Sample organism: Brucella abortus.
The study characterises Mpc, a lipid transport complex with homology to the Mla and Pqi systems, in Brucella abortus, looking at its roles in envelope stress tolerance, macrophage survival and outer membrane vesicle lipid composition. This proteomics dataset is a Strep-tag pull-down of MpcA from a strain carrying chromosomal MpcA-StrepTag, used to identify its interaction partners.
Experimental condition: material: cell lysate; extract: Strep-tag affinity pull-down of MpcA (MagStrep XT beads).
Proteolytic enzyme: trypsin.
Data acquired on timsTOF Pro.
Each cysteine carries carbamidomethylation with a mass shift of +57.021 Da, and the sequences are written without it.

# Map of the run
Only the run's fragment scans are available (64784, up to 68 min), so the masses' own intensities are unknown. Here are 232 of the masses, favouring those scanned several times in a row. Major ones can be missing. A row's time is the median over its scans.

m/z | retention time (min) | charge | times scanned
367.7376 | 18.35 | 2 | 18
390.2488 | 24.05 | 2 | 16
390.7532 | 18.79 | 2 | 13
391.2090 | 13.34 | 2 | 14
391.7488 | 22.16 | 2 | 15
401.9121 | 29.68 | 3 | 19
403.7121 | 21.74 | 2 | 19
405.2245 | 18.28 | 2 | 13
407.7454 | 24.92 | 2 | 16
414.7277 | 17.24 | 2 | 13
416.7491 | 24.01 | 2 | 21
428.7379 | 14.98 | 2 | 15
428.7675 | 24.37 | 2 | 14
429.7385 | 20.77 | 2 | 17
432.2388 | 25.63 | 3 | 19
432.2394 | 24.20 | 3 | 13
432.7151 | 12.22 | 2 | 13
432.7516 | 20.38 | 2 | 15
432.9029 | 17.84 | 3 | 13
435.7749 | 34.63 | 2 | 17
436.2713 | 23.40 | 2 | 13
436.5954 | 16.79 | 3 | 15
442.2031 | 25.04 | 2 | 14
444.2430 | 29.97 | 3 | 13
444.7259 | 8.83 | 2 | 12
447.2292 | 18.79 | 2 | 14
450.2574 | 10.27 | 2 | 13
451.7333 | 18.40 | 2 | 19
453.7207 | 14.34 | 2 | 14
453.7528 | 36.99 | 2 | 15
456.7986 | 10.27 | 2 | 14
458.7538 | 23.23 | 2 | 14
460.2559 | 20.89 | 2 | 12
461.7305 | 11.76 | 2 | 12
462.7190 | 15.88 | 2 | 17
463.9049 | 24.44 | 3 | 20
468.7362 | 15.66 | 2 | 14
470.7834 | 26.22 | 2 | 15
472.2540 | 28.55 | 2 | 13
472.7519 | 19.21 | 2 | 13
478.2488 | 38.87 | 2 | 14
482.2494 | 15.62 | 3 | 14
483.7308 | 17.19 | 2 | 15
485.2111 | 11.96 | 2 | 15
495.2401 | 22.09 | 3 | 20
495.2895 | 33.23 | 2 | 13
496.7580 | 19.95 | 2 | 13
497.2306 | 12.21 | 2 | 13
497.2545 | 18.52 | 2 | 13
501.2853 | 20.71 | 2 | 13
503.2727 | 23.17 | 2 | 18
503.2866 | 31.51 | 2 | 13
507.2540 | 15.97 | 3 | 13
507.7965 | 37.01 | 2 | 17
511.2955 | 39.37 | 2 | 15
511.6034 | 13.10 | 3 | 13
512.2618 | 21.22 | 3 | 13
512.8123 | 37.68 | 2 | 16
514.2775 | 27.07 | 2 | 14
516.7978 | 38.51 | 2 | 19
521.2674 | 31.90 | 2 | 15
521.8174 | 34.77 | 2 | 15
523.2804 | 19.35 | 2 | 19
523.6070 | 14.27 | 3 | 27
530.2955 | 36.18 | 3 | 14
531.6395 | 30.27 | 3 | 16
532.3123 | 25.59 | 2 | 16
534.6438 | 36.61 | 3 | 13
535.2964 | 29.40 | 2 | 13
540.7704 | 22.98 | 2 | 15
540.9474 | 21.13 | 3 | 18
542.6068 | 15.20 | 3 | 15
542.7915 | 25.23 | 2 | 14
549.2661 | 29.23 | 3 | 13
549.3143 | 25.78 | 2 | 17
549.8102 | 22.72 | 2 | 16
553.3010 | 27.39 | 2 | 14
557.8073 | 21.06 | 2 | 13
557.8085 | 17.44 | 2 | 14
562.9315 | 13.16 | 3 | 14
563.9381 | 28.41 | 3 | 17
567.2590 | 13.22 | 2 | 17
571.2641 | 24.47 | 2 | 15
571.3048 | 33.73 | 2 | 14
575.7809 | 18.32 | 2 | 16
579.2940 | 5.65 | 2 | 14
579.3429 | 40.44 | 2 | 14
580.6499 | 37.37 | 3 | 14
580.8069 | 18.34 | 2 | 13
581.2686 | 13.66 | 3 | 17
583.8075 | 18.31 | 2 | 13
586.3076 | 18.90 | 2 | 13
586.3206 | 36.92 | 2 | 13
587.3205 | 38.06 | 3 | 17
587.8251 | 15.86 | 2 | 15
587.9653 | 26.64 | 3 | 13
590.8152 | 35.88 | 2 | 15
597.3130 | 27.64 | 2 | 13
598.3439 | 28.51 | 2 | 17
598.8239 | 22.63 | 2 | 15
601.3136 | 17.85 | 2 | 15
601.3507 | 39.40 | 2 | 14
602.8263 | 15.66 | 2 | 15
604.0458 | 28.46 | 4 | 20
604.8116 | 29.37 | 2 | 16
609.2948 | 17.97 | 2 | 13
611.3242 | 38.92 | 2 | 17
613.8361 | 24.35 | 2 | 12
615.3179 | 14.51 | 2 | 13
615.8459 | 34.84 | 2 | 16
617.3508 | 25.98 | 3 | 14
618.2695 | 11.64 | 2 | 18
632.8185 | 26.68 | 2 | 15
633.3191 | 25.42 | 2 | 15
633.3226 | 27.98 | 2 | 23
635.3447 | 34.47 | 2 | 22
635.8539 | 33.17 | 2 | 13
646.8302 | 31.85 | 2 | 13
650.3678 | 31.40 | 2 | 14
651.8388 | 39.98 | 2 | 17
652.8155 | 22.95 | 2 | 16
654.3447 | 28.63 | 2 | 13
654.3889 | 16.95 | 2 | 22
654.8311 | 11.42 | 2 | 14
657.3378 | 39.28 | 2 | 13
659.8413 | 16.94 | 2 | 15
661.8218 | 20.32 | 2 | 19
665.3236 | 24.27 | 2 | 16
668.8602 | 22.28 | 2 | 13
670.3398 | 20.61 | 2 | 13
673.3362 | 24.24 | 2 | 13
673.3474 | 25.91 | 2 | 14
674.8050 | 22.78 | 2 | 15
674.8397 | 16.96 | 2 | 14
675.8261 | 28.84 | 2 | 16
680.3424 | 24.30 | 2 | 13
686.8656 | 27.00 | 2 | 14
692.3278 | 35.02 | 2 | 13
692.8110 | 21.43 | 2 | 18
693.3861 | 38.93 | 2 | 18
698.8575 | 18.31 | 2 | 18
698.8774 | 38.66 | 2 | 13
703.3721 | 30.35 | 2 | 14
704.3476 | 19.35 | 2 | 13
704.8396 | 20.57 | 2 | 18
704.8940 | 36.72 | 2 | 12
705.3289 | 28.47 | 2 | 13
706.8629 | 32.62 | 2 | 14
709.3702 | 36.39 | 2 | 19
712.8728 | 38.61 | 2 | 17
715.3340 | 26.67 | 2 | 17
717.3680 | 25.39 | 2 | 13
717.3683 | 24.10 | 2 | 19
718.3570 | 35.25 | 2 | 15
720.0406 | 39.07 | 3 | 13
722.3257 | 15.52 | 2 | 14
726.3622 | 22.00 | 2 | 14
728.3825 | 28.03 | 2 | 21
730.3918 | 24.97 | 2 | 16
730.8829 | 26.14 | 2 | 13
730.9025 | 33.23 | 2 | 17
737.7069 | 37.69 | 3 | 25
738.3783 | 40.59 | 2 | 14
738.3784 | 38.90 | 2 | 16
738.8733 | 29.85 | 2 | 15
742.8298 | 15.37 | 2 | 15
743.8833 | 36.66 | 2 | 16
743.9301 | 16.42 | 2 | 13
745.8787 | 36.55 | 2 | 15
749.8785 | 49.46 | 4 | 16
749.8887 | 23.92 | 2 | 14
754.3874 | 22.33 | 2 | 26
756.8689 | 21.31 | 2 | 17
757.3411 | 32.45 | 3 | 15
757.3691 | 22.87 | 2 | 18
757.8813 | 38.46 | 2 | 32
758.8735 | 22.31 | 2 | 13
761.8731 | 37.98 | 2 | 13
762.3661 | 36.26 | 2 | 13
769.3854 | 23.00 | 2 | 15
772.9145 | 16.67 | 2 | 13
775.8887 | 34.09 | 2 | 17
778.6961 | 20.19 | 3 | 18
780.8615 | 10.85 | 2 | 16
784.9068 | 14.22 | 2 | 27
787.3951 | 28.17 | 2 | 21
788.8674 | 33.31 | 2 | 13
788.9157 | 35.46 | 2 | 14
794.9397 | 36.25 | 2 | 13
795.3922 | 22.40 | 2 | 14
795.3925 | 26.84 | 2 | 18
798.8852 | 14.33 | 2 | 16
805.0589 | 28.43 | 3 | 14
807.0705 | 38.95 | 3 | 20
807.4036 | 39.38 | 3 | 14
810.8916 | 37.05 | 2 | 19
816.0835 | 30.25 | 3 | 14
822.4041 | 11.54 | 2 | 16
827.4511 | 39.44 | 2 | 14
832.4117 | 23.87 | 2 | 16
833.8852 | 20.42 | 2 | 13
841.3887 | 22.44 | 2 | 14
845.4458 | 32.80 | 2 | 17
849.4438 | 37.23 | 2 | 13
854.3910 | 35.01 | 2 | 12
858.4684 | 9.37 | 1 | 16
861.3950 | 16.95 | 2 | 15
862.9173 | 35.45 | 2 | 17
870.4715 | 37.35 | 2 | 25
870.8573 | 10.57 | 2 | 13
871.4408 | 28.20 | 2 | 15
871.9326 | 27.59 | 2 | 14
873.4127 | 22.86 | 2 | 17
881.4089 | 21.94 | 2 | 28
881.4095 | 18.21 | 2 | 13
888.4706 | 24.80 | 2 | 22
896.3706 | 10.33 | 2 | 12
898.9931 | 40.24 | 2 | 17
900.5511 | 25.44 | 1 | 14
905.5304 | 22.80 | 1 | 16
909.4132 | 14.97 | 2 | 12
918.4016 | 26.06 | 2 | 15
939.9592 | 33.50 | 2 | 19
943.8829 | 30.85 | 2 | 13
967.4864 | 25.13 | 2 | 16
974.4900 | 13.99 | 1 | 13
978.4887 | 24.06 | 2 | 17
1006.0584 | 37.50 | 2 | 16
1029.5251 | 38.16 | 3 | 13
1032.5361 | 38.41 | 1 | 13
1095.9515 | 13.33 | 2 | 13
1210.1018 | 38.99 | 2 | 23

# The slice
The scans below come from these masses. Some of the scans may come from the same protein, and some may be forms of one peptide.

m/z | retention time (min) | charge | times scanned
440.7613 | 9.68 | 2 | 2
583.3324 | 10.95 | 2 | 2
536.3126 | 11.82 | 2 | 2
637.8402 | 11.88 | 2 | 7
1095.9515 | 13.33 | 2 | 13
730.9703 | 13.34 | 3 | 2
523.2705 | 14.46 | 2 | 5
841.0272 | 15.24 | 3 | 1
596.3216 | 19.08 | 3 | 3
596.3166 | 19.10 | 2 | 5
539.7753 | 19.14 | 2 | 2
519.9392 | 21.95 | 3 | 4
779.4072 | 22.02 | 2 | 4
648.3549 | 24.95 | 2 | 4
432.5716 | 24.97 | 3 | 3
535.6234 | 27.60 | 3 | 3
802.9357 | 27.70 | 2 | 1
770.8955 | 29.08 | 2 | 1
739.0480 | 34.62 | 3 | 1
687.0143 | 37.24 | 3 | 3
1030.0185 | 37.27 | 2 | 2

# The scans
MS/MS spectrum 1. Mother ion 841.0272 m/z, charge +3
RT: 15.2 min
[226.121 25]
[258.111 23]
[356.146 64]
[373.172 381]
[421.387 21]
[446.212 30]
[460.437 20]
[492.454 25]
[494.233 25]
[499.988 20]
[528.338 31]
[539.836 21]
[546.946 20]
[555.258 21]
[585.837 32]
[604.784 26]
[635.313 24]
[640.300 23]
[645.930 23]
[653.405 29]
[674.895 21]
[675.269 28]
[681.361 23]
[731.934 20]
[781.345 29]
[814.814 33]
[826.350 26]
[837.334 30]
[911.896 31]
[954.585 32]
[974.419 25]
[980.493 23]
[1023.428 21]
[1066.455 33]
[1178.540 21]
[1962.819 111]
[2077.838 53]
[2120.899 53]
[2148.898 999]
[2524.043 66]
Annotation: {"y3 +PQE": 373.172, "b4": 446.212, "b10^2": 494.233, "b20": 1962.819, "b21 +D": 2077.838, "b22 +A": 2148.898, "y2-H2O": 258.111, "y3-NH3": 356.146, "b22-NH3^2": 1066.455, "a22": 2120.899}
Candidate: AMKDAAAAQEASGKDDASEDDAPQE
Confidence in the match: toss-up

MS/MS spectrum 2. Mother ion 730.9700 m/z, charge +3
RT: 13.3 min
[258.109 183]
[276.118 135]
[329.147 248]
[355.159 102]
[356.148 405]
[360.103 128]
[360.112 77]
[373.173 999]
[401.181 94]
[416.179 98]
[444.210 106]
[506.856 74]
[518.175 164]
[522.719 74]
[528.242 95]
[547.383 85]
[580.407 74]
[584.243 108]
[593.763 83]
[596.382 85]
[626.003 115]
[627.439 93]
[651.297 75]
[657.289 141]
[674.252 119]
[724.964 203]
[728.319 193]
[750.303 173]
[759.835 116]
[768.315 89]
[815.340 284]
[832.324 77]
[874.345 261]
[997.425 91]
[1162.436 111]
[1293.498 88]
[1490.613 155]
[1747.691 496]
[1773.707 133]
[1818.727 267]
Annotation: {"y2 +QE": 276.118, "y3 +P": 373.173, "y4 +A": 444.210, "y6 +DD": 674.252, "y16^2": 832.324, "b3 +DAA": 258.109, "b4 +A": 329.147, "b6 +AQ": 528.242, "b7 +E": 657.289, "b8 +A": 728.319, "b9 +S": 815.340, "b18": 1747.691, "b18^2": 874.345, "b19 +A": 1818.727, "y3-H2O": 355.159, "y3-NH3": 356.148, "y17-H2O": 1773.707, "b16-H2O^2": 750.303, "precursor-H2O^3": 724.964, "internal EDD": 360.103, "internal QEAS": 416.179}
Candidate: DAAAAQEASGKDDASEDDAPQE
Confidence in the match: very likely

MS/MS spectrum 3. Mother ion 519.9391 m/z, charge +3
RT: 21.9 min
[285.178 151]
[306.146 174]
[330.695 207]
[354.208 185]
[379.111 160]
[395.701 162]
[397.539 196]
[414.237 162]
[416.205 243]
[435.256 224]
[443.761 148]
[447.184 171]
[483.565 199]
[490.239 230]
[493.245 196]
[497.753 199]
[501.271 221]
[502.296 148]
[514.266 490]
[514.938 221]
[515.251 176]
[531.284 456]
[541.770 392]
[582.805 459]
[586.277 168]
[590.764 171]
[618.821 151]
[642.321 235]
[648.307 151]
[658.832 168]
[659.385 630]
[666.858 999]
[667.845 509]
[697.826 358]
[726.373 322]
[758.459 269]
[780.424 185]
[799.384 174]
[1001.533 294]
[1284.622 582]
Annotation: {"y4": 531.284, "y5 +K": 659.385, "y6 +V": 758.459, "y7^2 +Q": 443.761, "y8 +D": 1001.533, "y8^2": 501.271, "y9^2 +Y": 582.805, "y11^2 +PA": 666.858, "b9^2": 514.266, "b3-NH3": 306.146}
Candidate: QPPAYDQVKDQIR
Confidence in the match: near certain

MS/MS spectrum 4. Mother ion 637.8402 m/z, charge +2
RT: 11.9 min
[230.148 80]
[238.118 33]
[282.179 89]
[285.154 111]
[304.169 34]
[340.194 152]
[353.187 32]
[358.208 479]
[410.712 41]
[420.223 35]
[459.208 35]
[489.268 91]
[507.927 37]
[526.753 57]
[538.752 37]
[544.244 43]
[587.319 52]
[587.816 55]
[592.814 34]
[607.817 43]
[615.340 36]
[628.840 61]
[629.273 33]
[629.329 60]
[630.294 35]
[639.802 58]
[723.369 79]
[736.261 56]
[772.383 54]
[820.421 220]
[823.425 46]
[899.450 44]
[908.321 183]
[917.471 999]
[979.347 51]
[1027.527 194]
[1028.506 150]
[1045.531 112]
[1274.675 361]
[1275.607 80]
Annotation: {"y4": 489.268, "y6 +AY": 723.369, "y7 +P": 820.421, "y7^2": 410.712, "y8 +P": 917.471, "y9 +Q": 1045.531, "y10^2 +K": 587.319, "b2 +TK": 230.148, "b3 +Q": 358.208, "y6-H2O^2": 353.187, "y8-H2O": 899.450, "y9-H2O": 1027.527, "y9-NH3": 1028.506, "b3-H2O": 340.194, "precursor-H2O^2": 628.840, "precursor-NH3^2": 629.329, "precursor": 1274.675, "y10^2 isotope": 587.816}
Candidate: TKQPPAYDQVK
Confidence in the match: near certain

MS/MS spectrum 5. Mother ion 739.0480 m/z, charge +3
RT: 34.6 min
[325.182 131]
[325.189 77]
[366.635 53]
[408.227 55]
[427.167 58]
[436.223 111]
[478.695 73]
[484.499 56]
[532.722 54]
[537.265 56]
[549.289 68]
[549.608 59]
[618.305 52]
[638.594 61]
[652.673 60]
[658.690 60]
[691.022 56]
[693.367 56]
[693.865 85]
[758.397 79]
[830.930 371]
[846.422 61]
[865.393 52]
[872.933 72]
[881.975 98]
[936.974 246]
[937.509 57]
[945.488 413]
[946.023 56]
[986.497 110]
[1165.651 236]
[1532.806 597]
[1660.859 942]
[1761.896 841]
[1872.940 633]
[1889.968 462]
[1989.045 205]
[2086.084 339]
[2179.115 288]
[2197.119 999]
Annotation: {"y9": 1165.651, "y11^2 +GY": 693.367, "y12 +F": 1532.806, "y13 +Q": 1660.859, "y13^2": 830.930, "y14 +T": 1761.896, "y15 +Q": 1889.968, "y15^2": 945.488, "y16 +V": 1989.045, "y17 +P": 2086.084, "y12-NH3^2": 758.397, "y14-NH3^2": 872.933, "y15-NH3": 1872.940, "y15-NH3^2": 936.974, "y16-NH3^2": 986.497, "b4-H2O": 436.223, "b5-H2O": 537.265, "internal PVQ": 325.189, "y11^2 isotope": 693.865}
Candidate: EPVQTQFGYHVIQLEDRR
Confidence in the match: very likely

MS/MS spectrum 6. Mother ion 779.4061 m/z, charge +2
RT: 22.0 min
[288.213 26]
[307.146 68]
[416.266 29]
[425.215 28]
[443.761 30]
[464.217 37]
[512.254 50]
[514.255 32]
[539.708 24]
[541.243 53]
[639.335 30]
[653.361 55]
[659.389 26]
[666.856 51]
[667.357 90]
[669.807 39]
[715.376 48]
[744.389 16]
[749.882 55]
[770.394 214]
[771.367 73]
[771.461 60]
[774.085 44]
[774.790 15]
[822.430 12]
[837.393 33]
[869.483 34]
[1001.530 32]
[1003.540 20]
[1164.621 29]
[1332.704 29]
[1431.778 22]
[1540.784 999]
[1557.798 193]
Same neutral mass as scan 3, in a different charge state and at about the same time. Recurring here: that scan's b9^2, y5, y7^2, y8 and y11^2.
Annotation: {"y3 +QIR": 416.266, "y5 +KD": 659.389, "y7^2 +QV": 443.761, "y8 +D": 1001.530, "y9 +Y": 1164.621, "y11 +PA": 1332.704, "y11^2": 666.856, "y12^2 +P": 715.376, "b9^2": 514.255, "y7-NH3": 869.483, "precursor-H2O^2": 770.394}
Candidate: QPPAYDQVKDQIR
Confidence in the match: near certain

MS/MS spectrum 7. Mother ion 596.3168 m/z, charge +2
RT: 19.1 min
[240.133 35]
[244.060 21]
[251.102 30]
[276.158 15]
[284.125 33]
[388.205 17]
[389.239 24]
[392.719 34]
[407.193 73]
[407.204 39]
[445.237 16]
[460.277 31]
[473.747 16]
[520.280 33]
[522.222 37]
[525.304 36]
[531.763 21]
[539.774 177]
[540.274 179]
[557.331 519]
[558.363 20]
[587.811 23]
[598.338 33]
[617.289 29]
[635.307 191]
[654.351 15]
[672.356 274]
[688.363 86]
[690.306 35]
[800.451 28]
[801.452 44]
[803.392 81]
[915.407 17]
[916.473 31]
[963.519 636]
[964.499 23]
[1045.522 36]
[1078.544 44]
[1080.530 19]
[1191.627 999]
Annotation: {"y2 +EK": 276.158, "y3 +I": 389.239, "y4 +A": 460.277, "y5 +P": 557.331, "y6 +D": 672.356, "y7 +K": 800.451, "y8 +Y": 963.519, "y9 +D": 1078.544, "y9^2": 539.774, "b4": 520.280, "b5 +D": 635.307, "b7 +PA": 803.392, "b8 +I": 916.473, "b9 +E": 1045.522, "y6-H2O": 654.351, "y8-NH3^2": 473.747, "b5-H2O": 617.289, "precursor-NH3^2": 587.811, "precursor": 1191.627, "internal DPA": 284.125, "internal DYK": 407.193, "internal DYKD": 522.222, "y9^2 isotope": 540.274}
Candidate: IDYKDPAIEK
Confidence in the match: near certain

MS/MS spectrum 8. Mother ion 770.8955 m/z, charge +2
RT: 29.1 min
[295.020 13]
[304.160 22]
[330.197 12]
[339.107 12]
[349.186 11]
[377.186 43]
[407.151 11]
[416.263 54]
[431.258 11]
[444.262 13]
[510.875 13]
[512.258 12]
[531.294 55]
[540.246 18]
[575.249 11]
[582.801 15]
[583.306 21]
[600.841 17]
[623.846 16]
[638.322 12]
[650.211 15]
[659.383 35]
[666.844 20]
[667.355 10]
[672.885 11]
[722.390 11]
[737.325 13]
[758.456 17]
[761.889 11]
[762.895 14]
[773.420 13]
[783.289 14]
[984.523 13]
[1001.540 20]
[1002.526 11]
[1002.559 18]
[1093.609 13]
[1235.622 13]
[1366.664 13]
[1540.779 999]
Relative to scan 3, this peptide measures about 17.02 Da lighter. The peaks in common include scan 3's y4, y5, y6, y8, y9^2 and y11^2.
Annotation: {"y3 +QIR": 416.263, "y4 +D": 531.294, "y5 +K": 659.383, "y6 +V": 758.456, "y8 +DQ": 1001.540, "y9^2 +Y": 582.801, "y10 +A": 1235.622, "y11^2 +P": 666.844, "b4": 377.186, "b5 +Y": 540.246, "b12": 1366.664, "y8-NH3": 984.523, "a4": 349.186, "precursor-H2O^2": 761.889, "precursor": 1540.779, "y9^2 isotope": 583.306}
Candidate: [Gln->pyro-Glu]-QPPAYDQVKDQIR
Confidence in the match: near certain

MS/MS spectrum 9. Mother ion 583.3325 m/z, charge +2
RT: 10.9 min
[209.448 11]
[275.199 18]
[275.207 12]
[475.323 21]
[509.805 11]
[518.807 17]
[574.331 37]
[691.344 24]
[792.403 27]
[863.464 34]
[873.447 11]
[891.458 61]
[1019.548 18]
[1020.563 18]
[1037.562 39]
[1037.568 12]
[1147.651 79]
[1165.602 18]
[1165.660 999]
Annotation: {"y2 +KK": 275.207, "y4 +TV": 475.323, "y8^2": 518.807, "b5": 691.344, "b6 +T": 792.403, "b7 +V": 891.458, "b8 +K": 1019.548, "y8-H2O^2": 509.805, "b7-H2O": 873.447, "a7": 863.464, "precursor-H2O^2": 574.331, "precursor": 1165.660}
Candidate: ERYIETVKK
Confidence in the match: near certain

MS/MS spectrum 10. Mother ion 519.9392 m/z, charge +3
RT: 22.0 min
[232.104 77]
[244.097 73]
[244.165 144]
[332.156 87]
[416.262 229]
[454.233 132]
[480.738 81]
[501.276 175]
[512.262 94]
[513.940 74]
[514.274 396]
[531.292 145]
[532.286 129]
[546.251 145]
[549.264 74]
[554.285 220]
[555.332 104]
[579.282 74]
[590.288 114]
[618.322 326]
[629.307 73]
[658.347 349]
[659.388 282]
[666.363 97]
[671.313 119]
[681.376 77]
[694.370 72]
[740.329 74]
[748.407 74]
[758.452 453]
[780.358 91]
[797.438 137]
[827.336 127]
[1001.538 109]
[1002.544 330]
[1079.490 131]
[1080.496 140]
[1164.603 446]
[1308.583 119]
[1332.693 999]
Same precursor as scan 3 and at about the same time. The peaks in common include scan 3's b9^2, y4, y5, y6, y8 and y8^2.
Annotation: {"y3 +QIR": 416.262, "y4 +D": 531.292, "y5 +K": 659.388, "y6 +V": 758.452, "y8 +DQ": 1001.538, "y8^2": 501.276, "y9 +Y": 1164.603, "y10^2 +A": 618.322, "y11 +P": 1332.693, "b9^2": 514.274, "y11-NH3^2": 658.347, "precursor-H2O^3": 513.940}
Candidate: QPPAYDQVKDQIR
Confidence in the match: near certain

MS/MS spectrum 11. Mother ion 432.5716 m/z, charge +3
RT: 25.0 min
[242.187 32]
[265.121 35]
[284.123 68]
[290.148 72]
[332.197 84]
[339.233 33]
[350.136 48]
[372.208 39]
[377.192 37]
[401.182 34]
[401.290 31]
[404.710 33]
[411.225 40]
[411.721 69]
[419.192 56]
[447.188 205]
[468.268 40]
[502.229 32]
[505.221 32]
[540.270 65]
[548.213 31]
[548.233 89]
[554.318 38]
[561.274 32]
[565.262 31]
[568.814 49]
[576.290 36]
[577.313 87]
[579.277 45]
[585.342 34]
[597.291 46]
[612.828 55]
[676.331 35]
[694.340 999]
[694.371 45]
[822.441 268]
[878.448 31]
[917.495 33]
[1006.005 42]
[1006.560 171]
Annotation: {"y3 +YTK": 411.225, "y4 +E": 540.270, "y5 +G": 597.291, "y6 +P": 694.340, "y7 +K": 822.441, "y7^2": 411.721, "y8^2 +L": 468.268, "y9 +A": 1006.560, "y10^2 +F": 577.313, "y11^2 +A": 612.828, "b3 +AAF": 290.148, "y5-H2O": 579.277, "y6-H2O": 676.331, "y8-H2O": 917.495, "y10-NH3^2": 568.814, "b6-NH3": 585.342, "internal LK": 242.187, "internal YT": 265.121, "internal PGE": 284.123, "internal FAL": 332.197, "internal GEY": 350.136, "internal PGEY": 447.188, "internal PGEYT": 548.233}
Candidate: AAFALKPGEYTK
Confidence in the match: near certain

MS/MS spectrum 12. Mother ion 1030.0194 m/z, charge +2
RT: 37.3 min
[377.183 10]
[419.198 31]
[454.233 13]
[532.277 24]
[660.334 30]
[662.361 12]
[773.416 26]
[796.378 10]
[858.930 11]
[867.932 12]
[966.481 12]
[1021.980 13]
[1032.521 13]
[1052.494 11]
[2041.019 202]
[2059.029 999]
Annotation: {"y4": 532.277, "y5 +Q": 660.334, "y6 +I": 773.416, "b4": 454.233, "y14-NH3^2": 858.930, "precursor": 2059.029}
Candidate: EPVQTQFGYHVIQLEDR
Confidence in the match: very likely

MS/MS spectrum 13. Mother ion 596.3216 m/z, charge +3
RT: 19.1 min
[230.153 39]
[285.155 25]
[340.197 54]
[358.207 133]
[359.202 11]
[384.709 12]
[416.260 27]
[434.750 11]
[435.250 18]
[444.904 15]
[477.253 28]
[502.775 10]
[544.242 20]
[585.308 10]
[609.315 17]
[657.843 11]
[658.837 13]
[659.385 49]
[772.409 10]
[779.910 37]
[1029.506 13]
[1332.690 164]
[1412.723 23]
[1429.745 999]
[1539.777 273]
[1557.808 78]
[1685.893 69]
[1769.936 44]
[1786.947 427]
Relative to scan 6, the neutral mass is about 229.15 Da heavier. Recurring here: scan 6's y3, y5 and y11.
Annotation: {"y3 +QIR": 416.260, "y5 +KD": 659.385, "y11": 1332.690, "y12 +P": 1429.745, "y12^3": 477.253, "y13 +Q": 1557.808, "y14 +K": 1685.893, "b2 +TK": 230.153, "b3 +Q": 358.207, "b9": 1029.506, "y7-H2O^2": 434.750, "y7-NH3^2": 435.250, "y10-H2O^2": 609.315, "y11-H2O^2": 657.843, "y12-NH3": 1412.723, "y13-H2O": 1539.777, "b3-H2O": 340.197, "b7-H2O^2": 384.709, "precursor": 1786.947, "internal PPAYD": 544.242}
Candidate: TKQPPAYDQVKDQIR
Confidence in the match: near certain

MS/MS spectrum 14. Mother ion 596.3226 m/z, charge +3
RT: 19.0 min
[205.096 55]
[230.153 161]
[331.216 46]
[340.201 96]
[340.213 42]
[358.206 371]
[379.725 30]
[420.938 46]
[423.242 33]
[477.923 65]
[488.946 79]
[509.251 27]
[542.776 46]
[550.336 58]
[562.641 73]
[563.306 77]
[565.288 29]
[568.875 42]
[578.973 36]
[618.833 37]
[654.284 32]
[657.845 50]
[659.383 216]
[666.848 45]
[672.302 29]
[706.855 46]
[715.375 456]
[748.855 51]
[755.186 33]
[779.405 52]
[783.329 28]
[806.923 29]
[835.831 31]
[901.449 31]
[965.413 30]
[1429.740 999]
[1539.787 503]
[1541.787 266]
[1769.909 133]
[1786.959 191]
The same precursor as scan 13 and at about the same time. The peaks in common include that scan's b2, b3, y5 and y12.
Annotation: {"y5": 659.383, "y6^2 +V": 379.725, "y11^2": 666.848, "y12 +P": 1429.740, "y12^2": 715.375, "y13^2 +Q": 779.405, "y14^3 +K": 562.641, "b2 +TK": 230.153, "b3 +Q": 358.206, "b8": 901.449, "b14^2": 806.923, "y11-H2O^2": 657.845, "y12-NH3^2": 706.855, "y13-H2O": 1539.787, "b3-H2O": 340.201, "internal PPAYDQ": 672.302}
Candidate: TKQPPAYDQVKDQIR
Confidence in the match: near certain

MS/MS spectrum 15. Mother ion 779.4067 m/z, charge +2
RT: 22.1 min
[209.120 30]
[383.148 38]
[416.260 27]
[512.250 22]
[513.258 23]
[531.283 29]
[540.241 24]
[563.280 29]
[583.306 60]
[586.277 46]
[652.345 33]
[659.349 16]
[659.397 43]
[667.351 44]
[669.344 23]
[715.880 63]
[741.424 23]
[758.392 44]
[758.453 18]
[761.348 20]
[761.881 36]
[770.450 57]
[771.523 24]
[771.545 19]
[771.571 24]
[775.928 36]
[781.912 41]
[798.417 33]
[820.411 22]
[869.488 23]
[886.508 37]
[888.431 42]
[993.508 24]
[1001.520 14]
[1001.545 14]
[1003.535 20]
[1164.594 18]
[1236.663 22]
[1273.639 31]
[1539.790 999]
The same neutral mass as scan 10, in a different charge state and at about the same time. Shared peaks include scan 10's y3, y4, y6, y8 and y9.
Annotation: {"y3 +QIR": 416.260, "y4 +D": 531.283, "y6 +VK": 758.453, "y7 +Q": 886.508, "y8 +D": 1001.545, "y9 +Y": 1164.594, "y6-NH3": 741.424, "y7-NH3": 869.488, "b5-NH3": 540.241}
Candidate: QPPAYDQVKDQIR
Confidence in the match: very likely

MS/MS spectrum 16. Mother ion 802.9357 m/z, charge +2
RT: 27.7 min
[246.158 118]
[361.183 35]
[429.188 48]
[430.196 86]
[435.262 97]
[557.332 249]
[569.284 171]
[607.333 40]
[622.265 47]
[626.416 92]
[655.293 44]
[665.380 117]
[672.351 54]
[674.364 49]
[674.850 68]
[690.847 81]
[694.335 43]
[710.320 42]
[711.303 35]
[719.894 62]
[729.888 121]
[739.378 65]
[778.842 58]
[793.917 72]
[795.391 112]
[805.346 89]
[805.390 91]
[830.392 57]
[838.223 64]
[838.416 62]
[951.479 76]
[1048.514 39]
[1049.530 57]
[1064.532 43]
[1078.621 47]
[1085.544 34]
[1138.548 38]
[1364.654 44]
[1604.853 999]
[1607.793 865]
Annotation: {"y5": 557.332, "y6 +D": 672.351, "b9": 1048.514, "b13^2": 729.888, "precursor-H2O^2": 793.917, "precursor": 1604.853}
Candidate: DGLKIDYKDPAIEK
Confidence in the match: toss-up

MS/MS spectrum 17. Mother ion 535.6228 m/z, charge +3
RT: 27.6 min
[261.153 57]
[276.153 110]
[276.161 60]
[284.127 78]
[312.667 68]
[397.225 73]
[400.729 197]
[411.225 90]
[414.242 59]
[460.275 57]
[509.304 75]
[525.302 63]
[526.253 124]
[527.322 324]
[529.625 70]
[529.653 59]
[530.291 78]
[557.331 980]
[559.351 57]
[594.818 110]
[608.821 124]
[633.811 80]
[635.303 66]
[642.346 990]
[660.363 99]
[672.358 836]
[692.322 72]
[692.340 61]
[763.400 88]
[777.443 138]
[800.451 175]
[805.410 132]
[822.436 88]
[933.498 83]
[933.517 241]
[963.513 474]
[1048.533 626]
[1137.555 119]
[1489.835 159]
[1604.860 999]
Relative to scan 7, the neutral mass is about 413.23 Da heavier. The peaks in common include scan 7's y2, y4, y5, y6, y7 and y8. Moved by the same mass: scan 7's b4 to 933.498 (b8 here), b5 to 1048.533 (b9 here).
Annotation: {"y2 +EK": 276.153, "y4 +AI": 460.275, "y5 +P": 557.331, "y6 +D": 672.358, "y7 +K": 800.451, "y7^2": 400.729, "y8 +Y": 963.513, "y11^2 +KID": 660.363, "y13 +GL": 1489.835, "b4": 414.242, "b5 +I": 527.322, "b6 +D": 642.346, "b7 +Y": 805.410, "b8 +K": 933.498, "b9 +D": 1048.533, "b11^2 +PA": 608.821, "b5-H2O": 509.304, "b6-H2O^2": 312.667, "precursor-H2O^3": 529.625, "precursor": 1604.860, "internal PAIE": 411.225}
Candidate: DGLKIDYKDPAIEK
Confidence in the match: near certain

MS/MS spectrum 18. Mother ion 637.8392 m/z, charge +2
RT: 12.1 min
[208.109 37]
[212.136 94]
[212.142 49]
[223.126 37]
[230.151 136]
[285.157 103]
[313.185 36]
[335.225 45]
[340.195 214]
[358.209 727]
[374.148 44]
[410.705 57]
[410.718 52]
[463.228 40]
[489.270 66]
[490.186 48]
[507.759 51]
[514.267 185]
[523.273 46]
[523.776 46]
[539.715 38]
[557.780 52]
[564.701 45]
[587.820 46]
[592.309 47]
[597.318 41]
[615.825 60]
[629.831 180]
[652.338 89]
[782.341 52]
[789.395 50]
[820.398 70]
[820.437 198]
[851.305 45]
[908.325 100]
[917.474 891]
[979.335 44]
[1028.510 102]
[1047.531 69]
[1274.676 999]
The same precursor as scan 4 and at about the same time. The peaks in common include scan 4's b2, b3, y4, y7, y7^2 and y8.
Annotation: {"y4": 489.270, "y5 +Y": 652.338, "y7 +PA": 820.437, "y7^2": 410.718, "y8 +P": 917.474, "y9^2 +Q": 523.273, "b2 +TK": 230.151, "b3 +Q": 358.209, "y9-NH3": 1028.510, "y9-H2O^2": 514.267, "b2-H2O": 212.142, "b3-H2O": 340.195, "precursor": 1274.676, "y9^2 isotope": 523.776}
Candidate: TKQPPAYDQVK
Confidence in the match: near certain

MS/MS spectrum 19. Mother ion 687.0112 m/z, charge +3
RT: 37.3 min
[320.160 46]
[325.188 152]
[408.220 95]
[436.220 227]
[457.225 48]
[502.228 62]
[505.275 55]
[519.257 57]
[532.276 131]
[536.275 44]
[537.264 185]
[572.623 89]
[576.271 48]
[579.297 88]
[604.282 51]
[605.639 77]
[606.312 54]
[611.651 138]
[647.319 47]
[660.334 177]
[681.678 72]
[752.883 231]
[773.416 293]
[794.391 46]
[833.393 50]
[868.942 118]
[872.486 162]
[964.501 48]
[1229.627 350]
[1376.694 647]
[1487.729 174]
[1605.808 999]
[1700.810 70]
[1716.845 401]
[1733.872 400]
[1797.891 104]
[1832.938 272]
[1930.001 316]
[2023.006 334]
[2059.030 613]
Same neutral mass as scan 12, at another charge and at about the same time. Shared peaks include that scan's y4, y5 and y6.
Annotation: {"y4": 532.276, "y5 +Q": 660.334, "y6 +I": 773.416, "y7 +V": 872.486, "y8^2 +H": 505.275, "y10 +GY": 1229.627, "y11 +F": 1376.694, "y12^2 +Q": 752.883, "y13 +T": 1605.808, "y14 +Q": 1733.872, "y15 +V": 1832.938, "y15^3": 611.651, "y16 +P": 1930.001, "y10-H2O^2": 606.312, "y12-NH3": 1487.729, "y13-H2O^2": 794.391, "y14-NH3": 1716.845, "b4-H2O": 436.220, "b5-H2O": 537.264, "precursor": 2059.030, "internal PVQ": 325.188}
Candidate: EPVQTQFGYHVIQLEDR
Confidence in the match: near certain

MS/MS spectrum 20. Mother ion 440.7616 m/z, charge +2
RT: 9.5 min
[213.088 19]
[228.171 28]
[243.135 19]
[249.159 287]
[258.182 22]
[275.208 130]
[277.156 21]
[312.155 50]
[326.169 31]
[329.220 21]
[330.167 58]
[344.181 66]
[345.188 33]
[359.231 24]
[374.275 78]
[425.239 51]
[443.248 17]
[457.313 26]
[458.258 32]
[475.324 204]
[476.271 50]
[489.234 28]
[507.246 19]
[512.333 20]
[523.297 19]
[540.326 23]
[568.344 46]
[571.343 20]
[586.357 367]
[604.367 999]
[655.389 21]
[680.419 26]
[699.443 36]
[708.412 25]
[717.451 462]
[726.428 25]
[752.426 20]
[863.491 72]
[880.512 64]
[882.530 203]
Annotation: {"y2 +KK": 275.208, "y3 +V": 374.275, "y4 +T": 475.324, "y5 +E": 604.367, "y6 +I": 717.451, "y6^2": 359.231, "b2 +YI": 277.156, "b4 +ET": 507.246, "y2-NH3": 258.182, "y4-H2O": 457.313, "y5-H2O": 586.357, "y6-H2O": 699.443, "b4-H2O": 489.234, "a2": 249.159, "precursor": 880.512, "internal VK": 228.171, "internal IE": 243.135, "internal ETV-H2O": 312.155, "internal IET-H2O": 326.169, "internal TVK": 329.220, "internal ETV": 330.167, "internal IET": 344.181, "internal IETV": 443.248, "internal ETVK": 458.258}
Candidate: YIETVKK
Confidence in the match: near certain

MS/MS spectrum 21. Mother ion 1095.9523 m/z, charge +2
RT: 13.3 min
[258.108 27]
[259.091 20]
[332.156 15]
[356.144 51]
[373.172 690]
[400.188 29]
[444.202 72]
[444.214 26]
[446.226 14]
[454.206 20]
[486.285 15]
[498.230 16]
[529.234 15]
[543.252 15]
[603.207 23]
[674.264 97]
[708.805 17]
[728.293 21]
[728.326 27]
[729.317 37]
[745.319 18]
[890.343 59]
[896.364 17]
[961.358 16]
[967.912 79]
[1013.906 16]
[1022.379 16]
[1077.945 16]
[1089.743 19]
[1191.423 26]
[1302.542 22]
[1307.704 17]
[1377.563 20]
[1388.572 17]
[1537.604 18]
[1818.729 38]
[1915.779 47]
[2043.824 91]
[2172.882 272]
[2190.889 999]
Same neutral mass as scan 2, at another charge and at about the same time. The peaks in common include that scan's b3, b8, b19, y3, y4 and y6.
Annotation: {"y3 +PQE": 373.172, "y4 +A": 444.214, "y6 +DD": 674.264, "y8 +SE": 890.343, "y9 +A": 961.358, "y11 +DD": 1191.423, "y17^2": 896.364, "b3 +DAA": 258.108, "b5 +AA": 400.188, "b8 +QEA": 728.326, "b15": 1388.572, "b19": 1818.729, "b20 +P": 1915.779, "b21 +Q": 2043.824, "y2-NH3": 259.091, "y3-NH3": 356.144, "b21-NH3^2": 1013.906, "precursor": 2190.889}
Candidate: DAAAAQEASGKDDASEDDAPQE
Confidence in the match: near certain

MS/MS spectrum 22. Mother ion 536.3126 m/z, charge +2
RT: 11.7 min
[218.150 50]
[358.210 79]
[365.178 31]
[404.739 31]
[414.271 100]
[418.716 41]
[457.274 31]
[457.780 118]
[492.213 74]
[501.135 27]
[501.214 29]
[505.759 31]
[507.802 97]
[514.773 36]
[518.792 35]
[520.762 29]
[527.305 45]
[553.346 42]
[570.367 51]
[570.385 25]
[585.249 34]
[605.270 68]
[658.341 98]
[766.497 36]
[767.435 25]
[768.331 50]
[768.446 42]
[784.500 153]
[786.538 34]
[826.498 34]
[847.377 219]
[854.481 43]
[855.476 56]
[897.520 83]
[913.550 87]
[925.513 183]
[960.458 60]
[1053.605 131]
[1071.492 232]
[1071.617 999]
Annotation: none made
Candidate: none found

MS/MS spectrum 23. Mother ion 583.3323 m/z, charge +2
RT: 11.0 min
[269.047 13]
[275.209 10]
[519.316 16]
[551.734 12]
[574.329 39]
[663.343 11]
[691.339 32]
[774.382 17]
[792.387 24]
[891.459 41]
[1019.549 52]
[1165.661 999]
The same precursor as scan 9 and at about the same time. The peaks in common include that scan's b5, b6, b7, b8 and y2.
Annotation: {"y2 +KK": 275.209, "b5": 691.339, "b6 +T": 792.387, "b7 +V": 891.459, "b8 +K": 1019.549, "b6-H2O": 774.382, "a5": 663.343, "precursor-H2O^2": 574.329, "precursor": 1165.661}
Candidate: ERYIETVKK
Confidence in the match: near certain

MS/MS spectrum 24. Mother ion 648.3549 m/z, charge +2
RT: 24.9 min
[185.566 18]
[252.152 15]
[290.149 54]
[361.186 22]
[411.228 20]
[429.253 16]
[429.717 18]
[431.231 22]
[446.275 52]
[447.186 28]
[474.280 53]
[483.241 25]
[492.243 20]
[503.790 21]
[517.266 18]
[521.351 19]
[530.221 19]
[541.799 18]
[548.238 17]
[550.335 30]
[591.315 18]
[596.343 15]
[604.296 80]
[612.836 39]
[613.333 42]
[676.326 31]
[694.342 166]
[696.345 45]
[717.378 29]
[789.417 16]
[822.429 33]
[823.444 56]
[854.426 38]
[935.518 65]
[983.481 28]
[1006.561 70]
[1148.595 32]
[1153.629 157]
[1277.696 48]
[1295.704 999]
Same neutral mass as scan 11, at another charge and at about the same time. The peaks in common include scan 11's b3, y3, y6, y7, y9 and y11^2.
Annotation: {"y3 +YTK": 411.228, "y6 +PGE": 694.342, "y7 +K": 822.429, "y8 +L": 935.518, "y9 +A": 1006.561, "y9^2": 503.790, "y10 +F": 1153.629, "y11^2 +A": 612.836, "b3 +AAF": 290.149, "b4 +A": 361.186, "b5 +L": 474.280, "y6-H2O": 676.326, "a5": 446.275, "precursor": 1295.704, "internal PGEY": 447.186, "internal PGEYT": 548.238, "y11^2 isotope": 613.333}
Candidate: AAFALKPGEYTK
Confidence in the match: near certain
Apparently also in the isolation window: IVVEHLGVDADK, charge 2, m/z 647.85; its peaks: y6 604.296, y7 717.378, y9 983.481, b11 1148.595

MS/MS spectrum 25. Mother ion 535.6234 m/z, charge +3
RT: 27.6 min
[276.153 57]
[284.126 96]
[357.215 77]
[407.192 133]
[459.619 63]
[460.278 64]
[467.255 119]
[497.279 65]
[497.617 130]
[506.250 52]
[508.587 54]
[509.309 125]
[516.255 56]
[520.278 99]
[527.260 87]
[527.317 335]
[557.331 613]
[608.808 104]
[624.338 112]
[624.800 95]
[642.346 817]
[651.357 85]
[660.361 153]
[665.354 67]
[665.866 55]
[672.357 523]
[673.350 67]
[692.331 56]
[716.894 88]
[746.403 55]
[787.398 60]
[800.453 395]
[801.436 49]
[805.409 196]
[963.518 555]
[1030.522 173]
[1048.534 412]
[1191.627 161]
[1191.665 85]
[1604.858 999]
Same precursor as scan 17 and at about the same time. Recurring here: that scan's b11^2, y2, y4, y5, y6, y7, y8 and y11^2.
Annotation: {"y2 +EK": 276.153, "y4 +AI": 460.278, "y5 +P": 557.331, "y6 +D": 672.357, "y7 +K": 800.453, "y8 +Y": 963.518, "y10 +ID": 1191.627, "y11^2 +K": 660.361, "y12^2 +L": 716.894, "y13^3 +G": 497.279, "b5": 527.317, "b6 +D": 642.346, "b7 +Y": 805.409, "b8^2 +K": 467.255, "b9 +D": 1048.534, "b11^2 +PA": 608.808, "b12^2 +I": 665.354, "y11-H2O^2": 651.357, "b5-H2O": 509.309, "b6-H2O": 624.338, "b7-H2O": 787.398, "b9-H2O": 1030.522, "b9-NH3^2": 516.255, "precursor": 1604.858, "internal DPA": 284.126, "internal KID": 357.215, "internal DYK": 407.192, "internal KIDY": 520.278}
Candidate: DGLKIDYKDPAIEK
Confidence in the match: near certain

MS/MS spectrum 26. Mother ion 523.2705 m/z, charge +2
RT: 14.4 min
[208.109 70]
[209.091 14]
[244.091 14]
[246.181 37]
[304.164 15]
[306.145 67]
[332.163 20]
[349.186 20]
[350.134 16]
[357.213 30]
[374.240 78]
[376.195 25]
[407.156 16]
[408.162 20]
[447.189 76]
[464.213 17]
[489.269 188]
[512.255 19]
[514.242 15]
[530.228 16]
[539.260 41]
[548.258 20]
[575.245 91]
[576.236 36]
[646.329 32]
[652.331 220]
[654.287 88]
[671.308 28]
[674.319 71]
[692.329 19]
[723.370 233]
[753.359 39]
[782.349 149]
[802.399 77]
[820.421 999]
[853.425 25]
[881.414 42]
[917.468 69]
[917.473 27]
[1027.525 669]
Relative to scan 18, this peptide measures about 229.14 Da lighter. Recurring here: scan 18's y4, y5, y7 and y8.
Annotation: {"y2 +VK": 246.181, "y3 +Q": 374.240, "y4 +D": 489.269, "y5 +Y": 652.331, "y6 +A": 723.370, "y7 +P": 820.421, "y8 +P": 917.473, "y3-NH3": 357.213, "b2-H2O": 208.109, "b2-NH3": 209.091, "b3-NH3": 306.145, "b4-H2O": 376.195, "b5-H2O": 539.260, "b6-H2O": 654.287, "b7-H2O": 782.349, "b8-H2O": 881.414, "internal DQ": 244.091, "internal PAY": 332.163, "internal AYD": 350.134, "internal YDQ": 407.156, "internal PAYD": 447.189, "internal PAYDQ": 575.245, "internal PAYDQV": 674.319}
Candidate: QPPAYDQVK
Confidence in the match: near certain

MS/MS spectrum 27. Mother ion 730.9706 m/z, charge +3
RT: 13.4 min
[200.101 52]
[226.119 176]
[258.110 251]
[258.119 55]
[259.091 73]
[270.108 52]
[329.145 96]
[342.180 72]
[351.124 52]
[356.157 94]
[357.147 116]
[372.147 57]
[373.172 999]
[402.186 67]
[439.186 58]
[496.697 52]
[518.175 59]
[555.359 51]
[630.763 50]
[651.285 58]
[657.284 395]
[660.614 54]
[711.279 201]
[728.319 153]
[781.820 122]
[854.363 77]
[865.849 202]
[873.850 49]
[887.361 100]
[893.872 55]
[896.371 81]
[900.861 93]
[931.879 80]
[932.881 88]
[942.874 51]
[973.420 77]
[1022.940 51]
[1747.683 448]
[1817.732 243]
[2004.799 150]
Same neutral mass as scan 21, at another charge and at about the same time. Recurring here: that scan's b3, b8, y3 and y17^2.
Annotation: {"y3 +PQE": 373.172, "y17^2": 896.371, "y18^2 +A": 931.879, "b3 +DAA": 258.110, "b4 +A": 329.145, "b7 +AQE": 657.284, "b8 +A": 728.319, "b14^2": 651.285, "b18": 1747.683, "y2-NH3": 259.091, "y17-H2O^2": 887.361, "b10-H2O": 854.363, "b19-H2O^2": 900.861, "internal AQ": 200.101, "internal PQ": 226.119, "internal AAAQ": 342.180}
Candidate: DAAAAQEASGKDDASEDDAPQE
Confidence in the match: very likely

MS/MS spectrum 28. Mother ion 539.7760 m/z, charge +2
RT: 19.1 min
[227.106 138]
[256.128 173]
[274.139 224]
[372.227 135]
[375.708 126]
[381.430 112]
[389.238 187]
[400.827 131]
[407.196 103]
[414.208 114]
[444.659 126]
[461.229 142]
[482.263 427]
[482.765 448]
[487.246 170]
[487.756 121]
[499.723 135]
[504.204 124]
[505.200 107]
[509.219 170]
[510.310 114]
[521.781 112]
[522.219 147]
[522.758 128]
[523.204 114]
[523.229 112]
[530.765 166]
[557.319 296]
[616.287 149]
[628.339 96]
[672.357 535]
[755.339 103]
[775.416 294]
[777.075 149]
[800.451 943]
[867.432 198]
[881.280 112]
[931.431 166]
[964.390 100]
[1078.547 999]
Relative to scan 7, the neutral mass is about 113.08 Da lighter. The peaks in common include that scan's y3, y5, y6 and y7. Shifted by that mass: scan 7's b4 to 407.196 (b3 here), b5 to 522.219 (b4 here).
Annotation: {"y3 +IEK": 389.238, "y5 +PA": 557.319, "y6 +D": 672.357, "y7 +K": 800.451, "y8^2 +Y": 482.263, "b3 +DYK": 407.196, "b4 +D": 522.219, "b4-H2O": 504.204, "b4-NH3": 505.200, "precursor-H2O^2": 530.765, "precursor": 1078.547, "y8^2 isotope": 482.765}
Candidate: DYKDPAIEK
Confidence in the match: near certain

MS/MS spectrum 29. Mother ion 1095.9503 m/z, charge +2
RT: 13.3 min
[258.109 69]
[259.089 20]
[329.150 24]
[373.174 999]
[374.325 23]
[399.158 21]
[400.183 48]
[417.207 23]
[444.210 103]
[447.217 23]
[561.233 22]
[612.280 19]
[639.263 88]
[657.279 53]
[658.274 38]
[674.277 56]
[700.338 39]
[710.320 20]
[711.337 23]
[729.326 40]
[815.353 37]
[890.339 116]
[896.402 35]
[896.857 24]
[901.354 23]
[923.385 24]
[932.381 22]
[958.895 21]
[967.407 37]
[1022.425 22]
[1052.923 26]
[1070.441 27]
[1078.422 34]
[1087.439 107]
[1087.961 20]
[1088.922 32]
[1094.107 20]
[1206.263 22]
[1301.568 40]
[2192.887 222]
The same neutral mass as scan 2, at another charge and at about the same time. The peaks in common include that scan's b3, b4, b7, b9, y3 and y4.
Annotation: {"y3 +PQE": 373.174, "y4 +A": 444.210, "y8": 890.339, "y19^2": 967.407, "b3 +DAA": 258.109, "b4 +A": 329.150, "b5 +A": 400.183, "b7 +QE": 657.279, "b9 +AS": 815.353, "b14": 1301.568, "b21^2": 1022.425, "y2-NH3": 259.089, "y19-NH3^2": 958.895, "b8-H2O": 710.320, "b19-NH3^2": 901.354, "precursor-NH3^2": 1087.439}
Candidate: DAAAAQEASGKDDASEDDAPQE
Confidence in the match: very likely

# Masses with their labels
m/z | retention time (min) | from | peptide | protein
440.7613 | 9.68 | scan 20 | YIETVKK | Parvulin-like PPIase (Q57AV6)
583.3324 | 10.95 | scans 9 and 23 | ERYIETVKK | Parvulin-like PPIase (Q57AV6)
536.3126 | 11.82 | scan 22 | unlabelled | -
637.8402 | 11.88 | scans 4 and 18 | TKQPPAYDQVK | Parvulin-like PPIase (Q57AV6)
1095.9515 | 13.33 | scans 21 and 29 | DAAAAQEASGKDDASEDDAPQE | Parvulin-like PPIase (Q57AV6)
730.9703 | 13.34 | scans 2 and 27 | DAAAAQEASGKDDASEDDAPQE | Parvulin-like PPIase (Q57AV6)
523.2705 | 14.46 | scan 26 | QPPAYDQVK | Parvulin-like PPIase (Q57AV6)
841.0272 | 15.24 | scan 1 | AMKDAAAAQEASGKDDASEDDAPQE (uncertain) | Parvulin-like PPIase (Q57AV6), if the peptide is right
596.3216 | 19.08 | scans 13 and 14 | TKQPPAYDQVKDQIR | Parvulin-like PPIase (Q57AV6)
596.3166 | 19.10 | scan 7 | IDYKDPAIEK | Parvulin-like PPIase (Q57AV6)
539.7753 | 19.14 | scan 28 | DYKDPAIEK | Parvulin-like PPIase (Q57AV6)
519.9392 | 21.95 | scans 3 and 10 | QPPAYDQVKDQIR | Parvulin-like PPIase (Q57AV6)
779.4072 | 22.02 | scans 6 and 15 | QPPAYDQVKDQIR | Parvulin-like PPIase (Q57AV6)
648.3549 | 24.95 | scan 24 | AAFALKPGEYTK | Parvulin-like PPIase (Q57AV6)
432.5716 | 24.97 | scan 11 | AAFALKPGEYTK | Parvulin-like PPIase (Q57AV6)
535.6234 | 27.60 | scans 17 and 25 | DGLKIDYKDPAIEK | Parvulin-like PPIase (Q57AV6)
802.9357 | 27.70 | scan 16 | DGLKIDYKDPAIEK (uncertain) | Parvulin-like PPIase (Q57AV6), if the peptide is right
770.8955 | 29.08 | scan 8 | [Gln->pyro-Glu]-QPPAYDQVKDQIR | Parvulin-like PPIase (Q57AV6)
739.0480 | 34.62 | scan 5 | EPVQTQFGYHVIQLEDRR | Parvulin-like PPIase (Q57AV6)
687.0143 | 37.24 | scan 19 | EPVQTQFGYHVIQLEDR | Parvulin-like PPIase (Q57AV6)
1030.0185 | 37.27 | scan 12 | EPVQTQFGYHVIQLEDR | Parvulin-like PPIase (Q57AV6)

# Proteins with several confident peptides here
- Scans 2, 3, 4, 5, 6, 7, 8, 9, 10, 11, 12, 13, 14, 15, 17, 18, 19, 20, 21, 23, 24, 25, 26, 27, 28 and 29: 13 peptides of Parvulin-like PPIase (BruAb1_1919, Q57AV6). These scans cover residues 232-276, 282-290, 293-306 and 310-331 of its 331 residues. Scans 1 and 16 may belong here too.